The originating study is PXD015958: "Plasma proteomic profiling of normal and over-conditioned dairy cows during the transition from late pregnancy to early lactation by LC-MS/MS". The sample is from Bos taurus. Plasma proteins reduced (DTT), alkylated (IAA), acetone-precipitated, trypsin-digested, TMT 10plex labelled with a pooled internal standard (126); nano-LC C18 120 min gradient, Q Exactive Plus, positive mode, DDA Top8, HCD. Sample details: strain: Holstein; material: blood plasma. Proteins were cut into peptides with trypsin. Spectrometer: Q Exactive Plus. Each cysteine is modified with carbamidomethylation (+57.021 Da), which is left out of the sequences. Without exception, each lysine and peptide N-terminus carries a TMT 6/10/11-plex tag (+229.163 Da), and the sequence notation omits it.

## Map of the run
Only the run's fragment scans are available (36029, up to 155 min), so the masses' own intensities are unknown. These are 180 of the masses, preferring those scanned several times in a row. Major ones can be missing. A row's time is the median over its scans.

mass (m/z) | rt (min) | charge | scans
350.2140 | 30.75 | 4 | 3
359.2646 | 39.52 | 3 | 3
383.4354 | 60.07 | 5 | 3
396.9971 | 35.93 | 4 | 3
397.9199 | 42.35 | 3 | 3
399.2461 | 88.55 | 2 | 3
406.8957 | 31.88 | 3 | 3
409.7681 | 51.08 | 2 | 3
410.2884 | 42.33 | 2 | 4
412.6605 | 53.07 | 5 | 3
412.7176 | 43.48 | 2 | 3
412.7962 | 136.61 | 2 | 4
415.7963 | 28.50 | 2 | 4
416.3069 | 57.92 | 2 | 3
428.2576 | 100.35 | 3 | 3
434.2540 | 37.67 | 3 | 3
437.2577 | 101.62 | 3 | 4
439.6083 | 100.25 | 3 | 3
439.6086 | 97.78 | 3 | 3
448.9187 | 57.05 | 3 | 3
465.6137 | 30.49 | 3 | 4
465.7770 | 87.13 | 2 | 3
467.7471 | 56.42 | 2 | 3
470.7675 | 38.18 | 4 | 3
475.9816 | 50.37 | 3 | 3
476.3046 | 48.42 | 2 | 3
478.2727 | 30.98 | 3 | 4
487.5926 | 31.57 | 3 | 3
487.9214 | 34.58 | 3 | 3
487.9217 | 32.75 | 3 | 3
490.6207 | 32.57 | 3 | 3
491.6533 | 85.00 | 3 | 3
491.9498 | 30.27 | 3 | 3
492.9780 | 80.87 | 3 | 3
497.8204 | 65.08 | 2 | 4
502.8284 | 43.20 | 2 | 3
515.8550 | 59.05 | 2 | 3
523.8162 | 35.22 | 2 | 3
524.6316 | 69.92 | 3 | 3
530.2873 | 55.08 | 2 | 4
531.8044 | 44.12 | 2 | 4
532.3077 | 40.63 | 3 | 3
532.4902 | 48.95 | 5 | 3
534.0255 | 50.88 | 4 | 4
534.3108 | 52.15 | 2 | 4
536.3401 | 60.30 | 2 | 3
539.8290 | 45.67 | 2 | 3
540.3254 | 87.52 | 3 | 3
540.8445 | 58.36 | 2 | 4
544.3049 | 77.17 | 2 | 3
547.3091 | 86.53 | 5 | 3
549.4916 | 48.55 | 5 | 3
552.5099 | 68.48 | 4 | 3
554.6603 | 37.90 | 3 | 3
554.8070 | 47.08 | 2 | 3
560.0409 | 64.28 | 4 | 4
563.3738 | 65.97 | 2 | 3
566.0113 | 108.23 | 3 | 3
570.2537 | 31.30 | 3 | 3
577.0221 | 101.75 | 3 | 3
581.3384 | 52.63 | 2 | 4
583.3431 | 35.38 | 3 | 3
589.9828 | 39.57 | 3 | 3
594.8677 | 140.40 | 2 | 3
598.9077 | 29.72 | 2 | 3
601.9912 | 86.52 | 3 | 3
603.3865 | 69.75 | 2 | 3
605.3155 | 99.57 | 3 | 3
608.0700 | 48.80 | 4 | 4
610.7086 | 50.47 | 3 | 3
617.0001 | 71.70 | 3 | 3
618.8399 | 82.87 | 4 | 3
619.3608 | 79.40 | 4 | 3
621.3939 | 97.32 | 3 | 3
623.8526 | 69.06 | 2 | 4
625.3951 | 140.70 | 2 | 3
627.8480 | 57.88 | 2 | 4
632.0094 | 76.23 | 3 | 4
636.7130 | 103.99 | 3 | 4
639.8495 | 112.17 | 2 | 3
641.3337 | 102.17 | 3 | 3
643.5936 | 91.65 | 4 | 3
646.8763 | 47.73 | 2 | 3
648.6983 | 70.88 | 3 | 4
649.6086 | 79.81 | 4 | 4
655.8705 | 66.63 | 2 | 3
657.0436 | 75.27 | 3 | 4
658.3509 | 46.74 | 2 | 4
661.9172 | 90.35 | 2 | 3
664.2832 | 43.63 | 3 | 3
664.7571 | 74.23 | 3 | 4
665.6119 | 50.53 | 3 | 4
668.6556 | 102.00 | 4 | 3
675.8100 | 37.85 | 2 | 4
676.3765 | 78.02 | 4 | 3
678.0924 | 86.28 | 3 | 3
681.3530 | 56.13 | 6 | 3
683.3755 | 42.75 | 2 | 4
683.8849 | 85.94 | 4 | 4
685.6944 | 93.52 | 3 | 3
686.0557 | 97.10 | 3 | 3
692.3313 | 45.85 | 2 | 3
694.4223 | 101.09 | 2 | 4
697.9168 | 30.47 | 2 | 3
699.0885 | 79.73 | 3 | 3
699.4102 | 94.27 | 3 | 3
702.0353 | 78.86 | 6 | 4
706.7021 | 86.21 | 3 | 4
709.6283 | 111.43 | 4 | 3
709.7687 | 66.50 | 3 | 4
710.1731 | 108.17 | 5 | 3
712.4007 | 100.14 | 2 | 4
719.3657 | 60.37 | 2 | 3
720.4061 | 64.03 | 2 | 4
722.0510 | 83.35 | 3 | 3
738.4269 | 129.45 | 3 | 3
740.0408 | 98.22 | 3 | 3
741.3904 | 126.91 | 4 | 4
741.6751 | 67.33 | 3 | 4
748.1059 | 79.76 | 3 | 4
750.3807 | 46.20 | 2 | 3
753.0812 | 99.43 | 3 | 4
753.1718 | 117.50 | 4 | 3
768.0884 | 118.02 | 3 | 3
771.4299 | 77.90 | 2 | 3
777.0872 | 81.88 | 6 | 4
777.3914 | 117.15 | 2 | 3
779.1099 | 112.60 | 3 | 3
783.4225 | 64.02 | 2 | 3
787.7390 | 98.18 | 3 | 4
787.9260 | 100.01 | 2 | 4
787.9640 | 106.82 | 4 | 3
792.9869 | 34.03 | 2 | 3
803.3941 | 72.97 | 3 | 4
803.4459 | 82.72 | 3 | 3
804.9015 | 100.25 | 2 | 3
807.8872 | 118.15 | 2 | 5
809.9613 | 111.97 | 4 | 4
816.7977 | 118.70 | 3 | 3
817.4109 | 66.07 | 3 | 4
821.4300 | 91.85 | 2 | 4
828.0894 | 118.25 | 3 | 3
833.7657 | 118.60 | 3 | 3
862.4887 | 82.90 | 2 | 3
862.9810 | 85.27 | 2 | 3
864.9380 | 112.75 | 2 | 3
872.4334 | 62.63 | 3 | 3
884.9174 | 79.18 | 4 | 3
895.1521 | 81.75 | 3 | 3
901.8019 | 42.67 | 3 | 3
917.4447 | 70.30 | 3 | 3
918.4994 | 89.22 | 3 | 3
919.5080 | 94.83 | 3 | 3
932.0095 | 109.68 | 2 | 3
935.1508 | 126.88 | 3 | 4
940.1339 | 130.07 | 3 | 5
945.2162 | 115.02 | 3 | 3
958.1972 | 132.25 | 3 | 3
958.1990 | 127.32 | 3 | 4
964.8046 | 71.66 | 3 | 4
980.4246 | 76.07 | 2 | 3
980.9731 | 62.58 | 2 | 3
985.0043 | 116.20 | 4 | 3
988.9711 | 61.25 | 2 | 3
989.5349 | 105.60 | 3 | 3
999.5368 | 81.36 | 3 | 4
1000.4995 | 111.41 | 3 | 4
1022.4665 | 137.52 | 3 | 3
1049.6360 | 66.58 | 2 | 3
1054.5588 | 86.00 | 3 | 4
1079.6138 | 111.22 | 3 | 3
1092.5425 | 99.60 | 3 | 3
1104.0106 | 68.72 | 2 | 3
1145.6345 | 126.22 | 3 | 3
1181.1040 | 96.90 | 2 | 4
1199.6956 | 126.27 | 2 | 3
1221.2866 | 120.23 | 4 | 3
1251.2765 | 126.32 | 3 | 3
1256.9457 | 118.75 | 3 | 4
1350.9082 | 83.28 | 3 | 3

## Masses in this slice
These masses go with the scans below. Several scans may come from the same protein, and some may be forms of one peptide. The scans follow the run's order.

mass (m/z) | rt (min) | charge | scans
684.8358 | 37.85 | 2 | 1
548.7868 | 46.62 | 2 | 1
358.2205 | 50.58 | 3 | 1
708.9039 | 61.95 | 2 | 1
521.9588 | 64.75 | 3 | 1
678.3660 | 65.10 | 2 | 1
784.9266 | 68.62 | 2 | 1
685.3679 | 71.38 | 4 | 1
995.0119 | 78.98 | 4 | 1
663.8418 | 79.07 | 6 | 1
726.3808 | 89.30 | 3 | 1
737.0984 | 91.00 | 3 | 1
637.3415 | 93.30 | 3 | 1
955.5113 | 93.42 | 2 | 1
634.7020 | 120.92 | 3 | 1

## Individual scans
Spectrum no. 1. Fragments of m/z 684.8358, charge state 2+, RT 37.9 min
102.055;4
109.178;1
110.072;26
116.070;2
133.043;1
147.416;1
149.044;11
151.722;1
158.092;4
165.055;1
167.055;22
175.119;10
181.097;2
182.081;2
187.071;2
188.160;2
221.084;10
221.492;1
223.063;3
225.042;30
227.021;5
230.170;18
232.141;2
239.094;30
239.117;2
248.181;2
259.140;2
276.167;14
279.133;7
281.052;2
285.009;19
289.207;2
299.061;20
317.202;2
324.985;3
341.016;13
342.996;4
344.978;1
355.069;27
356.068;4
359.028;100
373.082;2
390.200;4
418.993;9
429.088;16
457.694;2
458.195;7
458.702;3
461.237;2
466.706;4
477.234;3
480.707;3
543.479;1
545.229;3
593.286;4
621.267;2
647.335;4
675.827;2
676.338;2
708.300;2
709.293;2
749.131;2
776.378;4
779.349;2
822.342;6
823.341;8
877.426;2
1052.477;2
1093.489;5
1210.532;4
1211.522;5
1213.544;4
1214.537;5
What each peak is:
y1 +R	175.119
y2 +T	276.167
y5 +TSE	593.286
y7 +GE	779.349
y9 +CI	1052.477
b1 +S	317.202
b2 +C	477.234
b4 +IG	647.335
b5 +E	776.378
b6 +T	877.426
b8 +SE	1093.489
y1-NH3	158.092
y2-NH3	259.140
a1	289.207
parent-H2O²⁺	675.827
Imm-E	102.055
Imm-C(cam)	133.043
whole tag	230.170
Leading candidate: SCIGETSETR, probability 90%
Source protein: Complement component C7 (C7, Q29RQ1)

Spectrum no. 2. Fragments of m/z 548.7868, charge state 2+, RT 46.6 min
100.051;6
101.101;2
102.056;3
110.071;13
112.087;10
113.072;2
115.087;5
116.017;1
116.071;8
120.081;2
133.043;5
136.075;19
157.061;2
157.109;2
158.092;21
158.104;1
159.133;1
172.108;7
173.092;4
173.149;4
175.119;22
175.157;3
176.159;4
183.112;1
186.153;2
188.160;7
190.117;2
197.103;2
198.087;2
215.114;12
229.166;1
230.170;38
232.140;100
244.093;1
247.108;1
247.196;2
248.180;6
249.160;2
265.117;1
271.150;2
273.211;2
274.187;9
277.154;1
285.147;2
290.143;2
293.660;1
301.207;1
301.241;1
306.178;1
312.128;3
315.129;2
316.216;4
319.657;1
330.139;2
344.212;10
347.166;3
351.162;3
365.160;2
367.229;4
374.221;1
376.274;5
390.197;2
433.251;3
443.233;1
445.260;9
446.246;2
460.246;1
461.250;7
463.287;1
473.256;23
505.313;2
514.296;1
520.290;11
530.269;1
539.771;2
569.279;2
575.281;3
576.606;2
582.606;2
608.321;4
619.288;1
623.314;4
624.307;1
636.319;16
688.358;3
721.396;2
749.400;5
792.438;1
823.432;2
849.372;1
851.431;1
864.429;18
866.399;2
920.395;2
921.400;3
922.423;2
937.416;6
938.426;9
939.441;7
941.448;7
What each peak is:
y1 +R	175.119
y2 +G	232.140
y3 +D	347.166
y4 +L	460.246
y5 +Y	623.314
b1 +N	344.212
b2 +E	473.256
b3 +Y	636.319
b4 +L	749.400
b5 +D	864.429
y1-H2O	157.109
y1-NH3	158.092
y2-NH3	215.114
y3-NH3	330.139
b3-NH3	619.288
a1	316.216
a2	445.260
a3	608.321
parent-NH3²⁺	539.771
internal-YL-CO	249.160
internal-YL	277.154
Imm-E	102.056
Imm-R-NH3	112.087
Imm-Y	136.075
whole tag	230.170
Leading candidate: NEYLDGR as its M+1 isotope, probability 99%
Source protein: Plasminogen (PLG, P06868)

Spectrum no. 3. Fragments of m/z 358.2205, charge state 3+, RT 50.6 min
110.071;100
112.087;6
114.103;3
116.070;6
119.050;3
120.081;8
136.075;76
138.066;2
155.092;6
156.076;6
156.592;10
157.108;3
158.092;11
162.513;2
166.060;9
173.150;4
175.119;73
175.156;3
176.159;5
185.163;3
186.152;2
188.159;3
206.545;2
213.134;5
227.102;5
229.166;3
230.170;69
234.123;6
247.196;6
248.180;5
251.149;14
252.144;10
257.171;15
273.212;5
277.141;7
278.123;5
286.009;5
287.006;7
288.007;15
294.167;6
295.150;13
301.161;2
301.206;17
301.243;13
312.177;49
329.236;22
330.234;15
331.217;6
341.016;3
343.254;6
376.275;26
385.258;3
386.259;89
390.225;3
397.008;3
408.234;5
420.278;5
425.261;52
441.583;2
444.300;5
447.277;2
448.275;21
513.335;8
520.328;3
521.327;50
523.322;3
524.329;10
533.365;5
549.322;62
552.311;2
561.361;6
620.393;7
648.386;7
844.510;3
What each peak is:
y1 +R	175.119
y2 +H	312.177
y2²⁺	156.592
y3 +L	425.261
y3²⁺	213.134
y4 +V	524.329
b1 +V	329.236
b2 +G	386.259
b3 +Y	549.322
b4 +V	648.386
y1-H2O	157.108
y1-NH3	158.092
y2-H2O	294.167
y2-NH3	295.150
y3-NH3	408.234
a1	301.243
a3	521.327
a4	620.393
internal-LH	251.149
Imm-H	110.071
Imm-R-NH3	112.087
Imm-Y	136.075
whole tag	230.170
Leading candidate: VGYVLHR, probability 99%
Source protein: Complement C1s subcomponent (MASP2, E1BJ49)

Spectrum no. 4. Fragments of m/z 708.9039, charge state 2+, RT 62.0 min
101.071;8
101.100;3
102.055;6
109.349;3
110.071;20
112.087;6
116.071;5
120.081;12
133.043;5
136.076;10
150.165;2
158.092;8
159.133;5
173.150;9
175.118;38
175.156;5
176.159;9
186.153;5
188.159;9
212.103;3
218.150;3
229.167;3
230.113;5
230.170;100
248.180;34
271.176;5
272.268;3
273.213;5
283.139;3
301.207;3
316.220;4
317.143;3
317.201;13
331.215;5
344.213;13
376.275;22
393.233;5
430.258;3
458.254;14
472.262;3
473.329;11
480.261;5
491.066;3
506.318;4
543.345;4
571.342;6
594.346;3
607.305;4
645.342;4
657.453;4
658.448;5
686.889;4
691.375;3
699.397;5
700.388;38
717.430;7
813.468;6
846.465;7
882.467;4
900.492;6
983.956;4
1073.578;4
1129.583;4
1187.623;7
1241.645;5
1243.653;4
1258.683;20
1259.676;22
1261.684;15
What each peak is:
y1 +R	175.118
y6	717.430
y7 +E	846.465
y9 +NL	1073.578
b1 +N	344.213
b2 +N	458.254
b3 +L	571.342
b4 +E	700.388
b5 +L	813.468
b6 +S	900.492
b8 +TQ	1129.583
y1-NH3	158.092
y2-NH3	271.176
a1	316.220
a2	430.258
a3	543.345
internal-STQ	317.143
Imm-Q	101.071
Imm-E	102.055
Imm-R-NH3	112.087
whole tag	230.170
Leading candidate: NNLELSTQLR, probability 99%
Source protein: Vitamin K-dependent protein S (PROS1, P07224)

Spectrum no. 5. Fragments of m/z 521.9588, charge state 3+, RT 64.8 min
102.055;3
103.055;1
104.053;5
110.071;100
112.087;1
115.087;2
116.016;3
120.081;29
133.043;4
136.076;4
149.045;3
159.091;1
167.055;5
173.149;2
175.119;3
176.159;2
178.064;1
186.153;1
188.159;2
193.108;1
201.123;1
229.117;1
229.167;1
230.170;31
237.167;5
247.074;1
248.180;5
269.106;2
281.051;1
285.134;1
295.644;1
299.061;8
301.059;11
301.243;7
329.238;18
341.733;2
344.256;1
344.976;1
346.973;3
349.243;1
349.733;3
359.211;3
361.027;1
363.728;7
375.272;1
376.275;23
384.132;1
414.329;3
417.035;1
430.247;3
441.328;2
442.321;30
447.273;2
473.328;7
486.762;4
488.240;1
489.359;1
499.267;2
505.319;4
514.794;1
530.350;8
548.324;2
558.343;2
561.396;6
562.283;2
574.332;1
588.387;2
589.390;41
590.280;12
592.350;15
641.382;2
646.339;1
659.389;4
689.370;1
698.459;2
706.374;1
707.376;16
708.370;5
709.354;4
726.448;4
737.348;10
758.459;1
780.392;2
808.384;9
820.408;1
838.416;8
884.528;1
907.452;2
What each peak is:
y1 +K	376.275
y2 +E	505.319
y3 +S	592.350
y4 +D	707.376
y5 +M	838.416
y6²⁺ +H	488.240
b1 +V	329.238
b2 +I	442.321
b3 +F	589.390
b4 +H	726.448
b4²⁺	363.728
b6²⁺ +MD	486.762
y4-H2O	689.370
y5-H2O	820.408
a1	301.243
a2	414.329
a3	561.396
internal-MD	247.074
internal-HM	269.106
internal-FH	285.134
internal-HMD	384.132
Imm-E	102.055
Imm-M	104.053
Imm-H	110.071
Imm-F	120.081
whole tag	230.170
Leading candidate: VIFHMDSEK, probability 99%
Source protein: Complement component C7 (C7, Q29RQ1)
Another precursor seems to contribute: EACFAVEGPK, 3+, precursor 522.62. Ions: b2 430.247, y2 473.328, y3 530.350, b3 590.280, y4 659.389, b4 737.348, y5 758.459, b5 808.384, b6 907.452

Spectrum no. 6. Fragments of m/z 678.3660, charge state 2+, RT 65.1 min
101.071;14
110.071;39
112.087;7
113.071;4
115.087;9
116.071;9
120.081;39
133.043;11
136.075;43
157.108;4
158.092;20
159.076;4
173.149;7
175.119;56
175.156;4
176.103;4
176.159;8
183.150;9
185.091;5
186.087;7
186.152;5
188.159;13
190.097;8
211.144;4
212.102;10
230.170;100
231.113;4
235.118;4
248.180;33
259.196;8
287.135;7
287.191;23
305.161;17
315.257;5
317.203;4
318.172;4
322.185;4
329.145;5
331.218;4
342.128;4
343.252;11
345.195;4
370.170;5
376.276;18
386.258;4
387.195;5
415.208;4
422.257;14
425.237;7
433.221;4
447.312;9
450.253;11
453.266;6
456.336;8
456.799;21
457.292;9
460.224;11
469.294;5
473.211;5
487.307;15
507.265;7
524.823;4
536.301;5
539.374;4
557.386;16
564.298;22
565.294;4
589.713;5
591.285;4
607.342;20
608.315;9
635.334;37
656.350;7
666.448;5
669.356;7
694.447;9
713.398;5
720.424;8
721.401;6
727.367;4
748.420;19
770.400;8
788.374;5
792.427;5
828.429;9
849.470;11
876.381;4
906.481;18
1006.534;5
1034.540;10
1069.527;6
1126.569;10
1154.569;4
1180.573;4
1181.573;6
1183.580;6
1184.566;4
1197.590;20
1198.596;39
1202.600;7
What each peak is:
y1 +R	175.119
y2 +F	322.185
y4 +GQ	507.265
y5 +T	608.315
y6 +L	721.401
y7 +A	792.427
y9 +YN	1069.527
b1 +G	287.191
b2 +Y	450.253
b3 +N	564.298
b4 +A	635.334
b5 +L	748.420
b6 +T	849.470
b7 +G	906.481
b8 +Q	1034.540
y1-H2O	157.108
y1-NH3	158.092
y2-NH3	305.161
y3-NH3	433.221
y5-NH3	591.285
a1	259.196
a2	422.257
a3	536.301
a4	607.342
a5	720.424
parent-H2O²⁺	669.356
internal-TGQ	287.135
Imm-Q	101.071
Imm-R-NH3	112.087
Imm-F	120.081
Imm-Y	136.075
whole tag	230.170
Leading candidate: GYNALTGQFR, probability 99%
Source protein: Complement component C7 (C7, Q29RQ1)

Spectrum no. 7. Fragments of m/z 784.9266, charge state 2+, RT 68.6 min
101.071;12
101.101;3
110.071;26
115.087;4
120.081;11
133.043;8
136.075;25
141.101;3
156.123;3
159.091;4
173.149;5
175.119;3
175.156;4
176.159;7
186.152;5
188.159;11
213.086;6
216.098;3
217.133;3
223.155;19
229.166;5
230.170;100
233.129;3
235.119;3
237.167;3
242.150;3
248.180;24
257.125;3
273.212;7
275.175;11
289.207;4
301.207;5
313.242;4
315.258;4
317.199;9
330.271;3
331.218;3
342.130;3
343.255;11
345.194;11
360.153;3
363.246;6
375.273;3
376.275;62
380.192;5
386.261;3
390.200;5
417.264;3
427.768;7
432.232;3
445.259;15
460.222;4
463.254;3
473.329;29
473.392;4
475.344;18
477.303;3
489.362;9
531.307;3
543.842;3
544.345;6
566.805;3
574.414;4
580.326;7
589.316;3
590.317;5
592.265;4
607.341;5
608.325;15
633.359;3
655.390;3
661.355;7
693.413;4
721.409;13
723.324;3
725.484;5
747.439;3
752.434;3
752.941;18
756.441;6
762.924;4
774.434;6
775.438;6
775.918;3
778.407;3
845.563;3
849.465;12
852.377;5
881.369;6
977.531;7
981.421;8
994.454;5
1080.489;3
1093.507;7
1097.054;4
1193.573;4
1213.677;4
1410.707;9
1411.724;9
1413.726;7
What each peak is:
y1 +K	376.275
y2 +L	489.362
b1 +C	390.200
b5	852.377
b6 +E	981.421
b7 +V	1080.489
b8 +L	1193.573
a2	463.254
parent-H2O²⁺	775.918
Imm-C(cam)	133.043
whole tag	230.170
Leading candidate: CTTMEEVLK, probability 75%
Source protein: Complement component C7 (C7, Q29RQ1), if the peptide is right

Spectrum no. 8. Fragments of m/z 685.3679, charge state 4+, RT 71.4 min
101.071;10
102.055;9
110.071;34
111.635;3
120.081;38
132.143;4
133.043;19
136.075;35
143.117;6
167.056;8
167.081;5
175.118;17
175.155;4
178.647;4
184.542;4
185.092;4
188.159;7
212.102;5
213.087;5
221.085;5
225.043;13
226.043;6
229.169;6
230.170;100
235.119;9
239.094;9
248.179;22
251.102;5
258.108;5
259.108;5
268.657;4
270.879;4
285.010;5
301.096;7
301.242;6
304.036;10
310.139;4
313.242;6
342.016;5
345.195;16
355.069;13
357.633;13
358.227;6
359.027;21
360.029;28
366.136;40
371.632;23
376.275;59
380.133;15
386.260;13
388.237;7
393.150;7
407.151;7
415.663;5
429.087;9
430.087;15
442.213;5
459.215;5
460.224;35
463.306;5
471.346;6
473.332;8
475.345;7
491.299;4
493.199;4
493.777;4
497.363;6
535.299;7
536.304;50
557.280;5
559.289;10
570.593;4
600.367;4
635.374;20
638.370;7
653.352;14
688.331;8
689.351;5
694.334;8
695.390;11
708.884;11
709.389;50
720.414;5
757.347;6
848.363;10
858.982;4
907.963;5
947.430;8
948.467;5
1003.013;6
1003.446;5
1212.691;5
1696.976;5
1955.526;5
What each peak is:
y1 +K	376.275
y2 +C	536.304
y2²⁺	268.657
y3 +V	635.374
b1 +D	345.195
b3 +VD	559.289
b4 +E	688.331
b5 +C	848.363
b6 +V	947.430
b8²⁺ +LK	709.389
Imm-E	102.055
Imm-C(cam)	133.043
whole tag	230.170
Leading candidate: DVDECVLKPSICGTAVCK, probability 98%
Source protein: Vitamin K-dependent protein S (PROS1, P07224)

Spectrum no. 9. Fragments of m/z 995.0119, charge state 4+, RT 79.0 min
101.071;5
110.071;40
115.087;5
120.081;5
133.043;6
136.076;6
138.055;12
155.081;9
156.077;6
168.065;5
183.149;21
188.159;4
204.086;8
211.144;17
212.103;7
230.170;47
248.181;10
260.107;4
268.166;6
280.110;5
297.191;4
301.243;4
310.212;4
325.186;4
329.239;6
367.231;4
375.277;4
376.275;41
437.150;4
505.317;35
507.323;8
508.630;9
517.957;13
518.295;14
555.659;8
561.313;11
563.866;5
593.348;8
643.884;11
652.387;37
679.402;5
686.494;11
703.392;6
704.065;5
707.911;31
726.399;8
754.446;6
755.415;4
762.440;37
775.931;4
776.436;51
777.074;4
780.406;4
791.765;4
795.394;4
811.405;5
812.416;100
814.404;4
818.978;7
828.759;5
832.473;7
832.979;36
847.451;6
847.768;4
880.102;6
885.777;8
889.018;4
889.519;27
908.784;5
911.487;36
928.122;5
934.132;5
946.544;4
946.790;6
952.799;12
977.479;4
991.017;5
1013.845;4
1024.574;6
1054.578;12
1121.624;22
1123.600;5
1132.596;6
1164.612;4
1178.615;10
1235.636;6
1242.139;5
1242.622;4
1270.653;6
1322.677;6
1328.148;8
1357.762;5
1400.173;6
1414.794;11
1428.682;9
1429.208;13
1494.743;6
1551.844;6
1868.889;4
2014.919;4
What each peak is:
y1 +K	376.275
y2 +E	505.317
y3 +F	652.387
y4 +C	812.416
y5 +V	911.487
y6 +L	1024.574
y7 +P	1121.624
y7²⁺	561.313
y10 +SGG	1322.677
y12 +GD	1494.743
b1 +V	329.239
b2 +K	686.494
b5²⁺ +PTE	507.323
b6²⁺ +L	563.866
b7²⁺ +C	643.884
b8²⁺ +A	679.402
b9 +G	1414.794
b9²⁺	707.911
b10 +H	1551.844
b10²⁺	776.436
b10³⁺	517.957
b11²⁺ +L	832.979
b11³⁺	555.659
b12²⁺ +I	889.519
b12³⁺	593.348
b14²⁺ +GG	946.544
b16²⁺ +TD	1054.578
b16³⁺	703.392
b19²⁺ +SCQ	1242.139
b20²⁺ +G	1270.653
b20³⁺	847.451
b21²⁺ +D	1328.148
b21³⁺	885.777
b23²⁺ +SG	1400.173
b24²⁺ +G	1428.682
b24³⁺	952.799
y4-NH3	795.394
a1	301.243
internal-GP	155.081
internal-PL-CO	183.149
internal-PL	211.144
internal-GGP	212.103
internal-VC	260.107
internal-GPL	268.166
internal-PLV	310.212
internal-GGPL	325.186
internal-GPLV	367.231
internal-CFE	437.150
Imm-Q	101.071
Imm-H	110.071
Imm-F	120.081
Imm-C(cam)	133.043
whole tag	230.170
b10³⁺ isotope	518.295
Leading candidate: VKPTELCAGHLIGGTDSCQGDSGGPLVCFEK, probability 99%
Source protein: Plasminogen (PLG, P06868)

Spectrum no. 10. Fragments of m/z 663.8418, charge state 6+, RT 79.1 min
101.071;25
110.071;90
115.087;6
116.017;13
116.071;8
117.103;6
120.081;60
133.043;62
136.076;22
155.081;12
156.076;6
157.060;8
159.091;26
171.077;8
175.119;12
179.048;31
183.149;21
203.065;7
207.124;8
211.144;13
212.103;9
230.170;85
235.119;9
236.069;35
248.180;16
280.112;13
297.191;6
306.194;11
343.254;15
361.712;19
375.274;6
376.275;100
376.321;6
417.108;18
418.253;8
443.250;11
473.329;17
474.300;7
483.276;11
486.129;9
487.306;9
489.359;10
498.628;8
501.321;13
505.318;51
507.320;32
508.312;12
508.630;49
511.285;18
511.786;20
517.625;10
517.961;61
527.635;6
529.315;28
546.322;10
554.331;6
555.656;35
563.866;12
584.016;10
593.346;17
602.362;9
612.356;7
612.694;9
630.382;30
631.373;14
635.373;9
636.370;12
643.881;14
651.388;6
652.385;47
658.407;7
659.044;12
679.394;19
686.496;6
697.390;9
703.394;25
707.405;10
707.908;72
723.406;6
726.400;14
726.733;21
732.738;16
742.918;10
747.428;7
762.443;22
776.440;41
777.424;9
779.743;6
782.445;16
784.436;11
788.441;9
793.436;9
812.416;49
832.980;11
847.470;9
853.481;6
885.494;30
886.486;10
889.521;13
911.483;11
What each peak is:
y1 +K	376.275
y2 +E	505.318
y3 +F	652.385
y4 +C	812.416
y5 +V	911.483
b2 +VK	686.496
b5²⁺ +PTE	507.320
b6²⁺ +L	563.866
b7²⁺ +C	643.881
b8²⁺ +A	679.394
b9²⁺ +G	707.908
b10²⁺ +H	776.440
b10³⁺	517.961
b11²⁺ +L	832.980
b11³⁺	555.656
b12²⁺ +I	889.521
b12³⁺	593.346
b13³⁺ +G	612.356
b16³⁺ +GTD	703.394
y2-H2O	487.306
internal-GP	155.081
internal-PL-CO	183.149
internal-DS	203.065
internal-PL	211.144
internal-GGP	212.103
Imm-Q	101.071
Imm-H	110.071
Imm-F	120.081
Imm-C(cam)	133.043
whole tag	230.170
b13³⁺ isotope	612.694
Leading candidate: VKPTELCAGHLIGGTDSCQGDSGGPLVCFEK as its M+1 isotope, probability 95%
Source protein: Plasminogen (PLG, P06868)

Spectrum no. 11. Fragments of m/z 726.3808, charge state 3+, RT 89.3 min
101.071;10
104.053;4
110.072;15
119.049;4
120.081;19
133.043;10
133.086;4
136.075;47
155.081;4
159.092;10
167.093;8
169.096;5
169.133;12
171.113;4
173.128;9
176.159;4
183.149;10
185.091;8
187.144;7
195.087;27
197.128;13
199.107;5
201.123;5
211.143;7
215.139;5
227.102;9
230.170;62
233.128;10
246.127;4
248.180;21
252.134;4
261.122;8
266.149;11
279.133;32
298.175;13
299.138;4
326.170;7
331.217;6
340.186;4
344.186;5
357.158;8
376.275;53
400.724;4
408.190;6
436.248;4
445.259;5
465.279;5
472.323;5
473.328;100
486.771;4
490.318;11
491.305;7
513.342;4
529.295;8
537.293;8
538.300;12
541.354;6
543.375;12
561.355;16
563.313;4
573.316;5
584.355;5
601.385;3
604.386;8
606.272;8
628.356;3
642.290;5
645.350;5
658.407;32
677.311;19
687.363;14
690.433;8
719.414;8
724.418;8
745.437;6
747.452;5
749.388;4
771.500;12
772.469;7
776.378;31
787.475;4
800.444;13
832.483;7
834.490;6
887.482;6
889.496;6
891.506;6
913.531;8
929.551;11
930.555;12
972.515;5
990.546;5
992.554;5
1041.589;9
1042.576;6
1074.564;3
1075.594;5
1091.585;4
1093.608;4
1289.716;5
What each peak is:
y1 +K	376.275
y3 +GG	490.318
y4 +A	561.355
y6 +PS	745.437
b1 +T	331.217
Imm-Q	101.071
Imm-C(cam)	133.043
whole tag	230.170
Leading candidate: TRSRQCN(+0.98)NPSPSAGGK as its M+1 isotope, probability 25%; else TRSRQCNN(+0.98)PSPSAGGK as its M+1 isotope, probability 15%; else TRSRQ(+0.98)CNNPSPSAGGK as its M+1 isotope, probability 10%
Source protein: Complement component C7 (C7, Q29RQ1), if the peptide is right

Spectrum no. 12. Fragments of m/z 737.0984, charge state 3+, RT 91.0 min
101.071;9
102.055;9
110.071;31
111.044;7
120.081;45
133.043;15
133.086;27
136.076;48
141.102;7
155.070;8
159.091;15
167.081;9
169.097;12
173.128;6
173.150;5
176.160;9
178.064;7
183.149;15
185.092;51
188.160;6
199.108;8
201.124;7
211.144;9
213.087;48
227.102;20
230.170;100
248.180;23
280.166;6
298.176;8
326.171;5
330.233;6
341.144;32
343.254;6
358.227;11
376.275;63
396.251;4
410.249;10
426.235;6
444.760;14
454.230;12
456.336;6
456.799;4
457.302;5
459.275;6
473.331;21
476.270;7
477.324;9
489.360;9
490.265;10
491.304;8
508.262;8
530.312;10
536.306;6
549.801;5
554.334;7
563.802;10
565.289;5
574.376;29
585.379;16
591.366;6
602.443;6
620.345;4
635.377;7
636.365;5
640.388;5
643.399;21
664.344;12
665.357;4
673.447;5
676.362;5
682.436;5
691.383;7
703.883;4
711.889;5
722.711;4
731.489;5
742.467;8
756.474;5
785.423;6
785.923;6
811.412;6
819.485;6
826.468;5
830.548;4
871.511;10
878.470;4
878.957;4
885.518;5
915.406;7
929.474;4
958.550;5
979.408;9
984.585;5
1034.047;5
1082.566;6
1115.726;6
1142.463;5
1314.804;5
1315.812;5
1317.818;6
What each peak is:
y1 +K	376.275
y2 +T	477.324
y3 +P	574.376
y4 +V	673.447
b1 +L	343.254
b2 +L	456.336
b3 +E	585.379
b4 +P	682.436
b5 +H	819.485
b5²⁺	410.249
b6²⁺ +C	490.265
b7²⁺ +F	563.802
internal-PLS-H2O	280.166
internal-PLS	298.176
Imm-E	102.055
Imm-H	110.071
Imm-F	120.081
Imm-C(cam)	133.043
whole tag	230.170
Leading candidate: LLEPHCFPLSLVPTK, probability 99%
Source protein: Complement component C7 (C7, Q29RQ1)
Another precursor seems to contribute: QTALVELLK, 2+, precursor 736.98. Ions: b2 459.275, y2 489.360, b3 530.312, y3 602.443, b4 643.399, y4 731.489, b5 742.467, b6 871.511, y8 1115.726

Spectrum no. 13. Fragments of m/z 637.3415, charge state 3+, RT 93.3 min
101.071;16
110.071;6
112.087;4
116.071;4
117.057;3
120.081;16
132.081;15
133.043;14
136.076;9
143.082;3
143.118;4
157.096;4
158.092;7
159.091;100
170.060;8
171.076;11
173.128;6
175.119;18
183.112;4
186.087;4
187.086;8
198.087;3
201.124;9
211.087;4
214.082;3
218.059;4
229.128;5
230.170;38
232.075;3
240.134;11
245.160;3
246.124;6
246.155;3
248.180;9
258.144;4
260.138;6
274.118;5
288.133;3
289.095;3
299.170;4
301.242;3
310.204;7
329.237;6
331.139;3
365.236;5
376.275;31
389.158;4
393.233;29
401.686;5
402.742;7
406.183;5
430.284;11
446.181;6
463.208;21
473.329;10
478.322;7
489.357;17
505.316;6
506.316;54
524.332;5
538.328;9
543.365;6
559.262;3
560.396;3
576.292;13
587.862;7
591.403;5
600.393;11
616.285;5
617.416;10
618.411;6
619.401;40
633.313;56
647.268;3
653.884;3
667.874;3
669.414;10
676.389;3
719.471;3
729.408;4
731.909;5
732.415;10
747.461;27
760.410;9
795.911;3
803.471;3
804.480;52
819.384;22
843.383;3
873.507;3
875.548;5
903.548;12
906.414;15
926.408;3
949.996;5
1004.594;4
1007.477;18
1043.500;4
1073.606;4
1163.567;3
What each peak is:
y1 +R	175.119
y2 +A	246.155
y3 +C	406.183
y4 +G	463.208
y5 +L	576.292
y6 +G	633.313
y7 +W	819.384
y8 +S	906.414
y9 +T	1007.477
y11 +GV	1163.567
b1 +Y	393.233
b2 +I	506.316
b3 +L	619.401
b4 +Q	747.461
b5 +G	804.480
b6 +V	903.548
b7 +T	1004.594
y1-NH3	158.092
y2-NH3	229.128
y3-NH3	389.158
y4-NH3	446.181
y5-NH3	559.262
y6-NH3	616.285
y7-NH3²⁺	401.686
b8-H2O	1073.606
a1	365.236
a2	478.322
a3	591.403
a6	875.548
internal-GV	157.096
internal-VT-CO	173.128
internal-VT-H2O	183.112
internal-QG	186.087
internal-VT	201.124
internal-GC	218.059
internal-CA	232.075
internal-GVT-H2O	240.134
internal-SW-CO	246.124
internal-GVT	258.144
internal-SW	274.118
internal-GCA	289.095
internal-LQG	299.170
internal-SWG	331.139
Imm-Q	101.071
Imm-R-NH3	112.087
Imm-C(cam)	133.043
Imm-Y	136.076
Imm-W	159.091
whole tag	230.170
Leading candidate: YILQGVTSWGLGCAR, probability 99%
Source protein: Plasminogen (PLG, P06868)

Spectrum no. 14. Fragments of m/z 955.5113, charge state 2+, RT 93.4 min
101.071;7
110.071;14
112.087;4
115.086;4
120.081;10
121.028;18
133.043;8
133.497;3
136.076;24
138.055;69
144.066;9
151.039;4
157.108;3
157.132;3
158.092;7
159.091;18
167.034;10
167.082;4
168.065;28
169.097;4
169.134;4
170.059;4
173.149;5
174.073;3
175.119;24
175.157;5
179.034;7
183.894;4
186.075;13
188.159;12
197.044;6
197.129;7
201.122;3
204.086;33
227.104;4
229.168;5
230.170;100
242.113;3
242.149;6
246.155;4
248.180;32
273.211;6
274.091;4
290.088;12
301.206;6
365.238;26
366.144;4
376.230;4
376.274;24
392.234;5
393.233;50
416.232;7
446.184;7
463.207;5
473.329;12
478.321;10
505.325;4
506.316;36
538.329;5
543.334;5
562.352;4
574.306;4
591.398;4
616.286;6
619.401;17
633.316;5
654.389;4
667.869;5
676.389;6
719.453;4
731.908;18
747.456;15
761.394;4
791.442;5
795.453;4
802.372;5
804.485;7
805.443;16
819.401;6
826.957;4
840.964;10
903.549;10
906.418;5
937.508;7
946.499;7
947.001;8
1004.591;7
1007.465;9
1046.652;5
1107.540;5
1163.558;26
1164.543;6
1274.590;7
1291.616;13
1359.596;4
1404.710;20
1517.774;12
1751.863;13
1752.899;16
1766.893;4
Same neutral mass as scan 13, in a different charge state and at about the same time. Recurring here: that scan's y1, y2, y4, y6, y7, y8, y9 and y11.
What each peak is:
y1 +R	175.119
y2 +A	246.155
y4 +GC	463.207
y6 +GL	633.316
y7 +W	819.401
y8 +S	906.418
y9 +T	1007.465
y11 +GV	1163.558
y12 +Q	1291.616
y13 +L	1404.710
y14 +I	1517.774
b1 +Y	393.233
b2 +I	506.316
b3 +L	619.401
b4 +Q	747.456
b5 +G	804.485
b6 +V	903.549
b7 +T	1004.591
y1-H2O	157.108
y1-NH3	158.092
y4-NH3	446.184
y6-NH3	616.286
y7-NH3	802.372
y12-NH3	1274.590
a1	365.238
a2	478.321
a3	591.398
parent-H2O²⁺	946.499
parent-NH3²⁺	947.001
Imm-Q	101.071
Imm-R-NH3	112.087
Imm-C(cam)	133.043
Imm-Y	136.076
Imm-W	159.091
whole tag	230.170
Leading candidate: YILQGVTSWGLGCAR, probability 99%
Source protein: Plasminogen (PLG, P06868)

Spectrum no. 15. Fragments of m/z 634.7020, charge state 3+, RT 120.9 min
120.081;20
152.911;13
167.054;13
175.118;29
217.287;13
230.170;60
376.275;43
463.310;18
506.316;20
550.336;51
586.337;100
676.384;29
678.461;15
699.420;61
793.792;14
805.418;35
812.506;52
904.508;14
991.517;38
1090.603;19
What each peak is:
y1 +R	175.118
y7	805.418
y9 +SV	991.517
y10 +V	1090.603
b3 +LQD	586.337
b4 +I	699.420
b5 +L	812.506
whole tag	230.170
Leading candidate: LQDILVSVE(+14.02)SMVIGR, probability 60%; else LQDILVSVESMVIGR(+14.02), probability 10%
Positional isomers that this scan does not fully resolve.
Source protein: Vitamin K-dependent protein S (PROS1, P07224), if the peptide is right

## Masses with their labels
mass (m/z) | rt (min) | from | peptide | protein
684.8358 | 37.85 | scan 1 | SCIGETSETR | C7
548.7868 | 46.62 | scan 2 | NEYLDGR as its M+1 isotope | PLG
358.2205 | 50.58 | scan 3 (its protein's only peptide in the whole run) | VGYVLHR | MASP2 (rests on one peptide)
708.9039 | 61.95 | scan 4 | NNLELSTQLR | PROS1
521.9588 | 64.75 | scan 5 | VIFHMDSEK | C7
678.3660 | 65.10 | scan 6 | GYNALTGQFR | C7
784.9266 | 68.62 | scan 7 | CTTMEEVLK (uncertain) | C7, if the peptide is right
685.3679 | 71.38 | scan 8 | DVDECVLKPSICGTAVCK | PROS1
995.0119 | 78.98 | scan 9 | VKPTELCAGHLIGGTDSCQGDSGGPLVCFEK | PLG
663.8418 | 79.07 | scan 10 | VKPTELCAGHLIGGTDSCQGDSGGPLVCFEK as its M+1 isotope | PLG
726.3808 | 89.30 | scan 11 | TRSRQCN(+0.98)NPSPSAGGK as its M+1 isotope (only a guess) | C7, if the peptide is right
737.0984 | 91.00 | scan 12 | LLEPHCFPLSLVPTK | C7
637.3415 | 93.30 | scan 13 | YILQGVTSWGLGCAR | PLG
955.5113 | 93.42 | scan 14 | YILQGVTSWGLGCAR | PLG
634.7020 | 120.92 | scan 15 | LQDILVSVE(+14.02)SMVIGR (uncertain) | PROS1, if the peptide is right

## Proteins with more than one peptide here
- Scans 1, 5, 6 and 12: 4 peptides of Complement component C7 (C7, Q29RQ1). These scans cover residues 143-152, 315-323, 534-543 and 555-569 of its 843 residues. Scans 7 and 11 may belong here too.
- Scans 2, 9, 10, 13 and 14: 3 peptides of Plasminogen (PLG, P06868). These scans cover residues 734-771 and 774-788 of its 812 residues.
- Scans 4 and 8: 2 peptides of Vitamin K-dependent protein S (PROS1, P07224). These scans cover residues 201-218 and 581-590 of its 675 residues. Scan 15 may belong here too.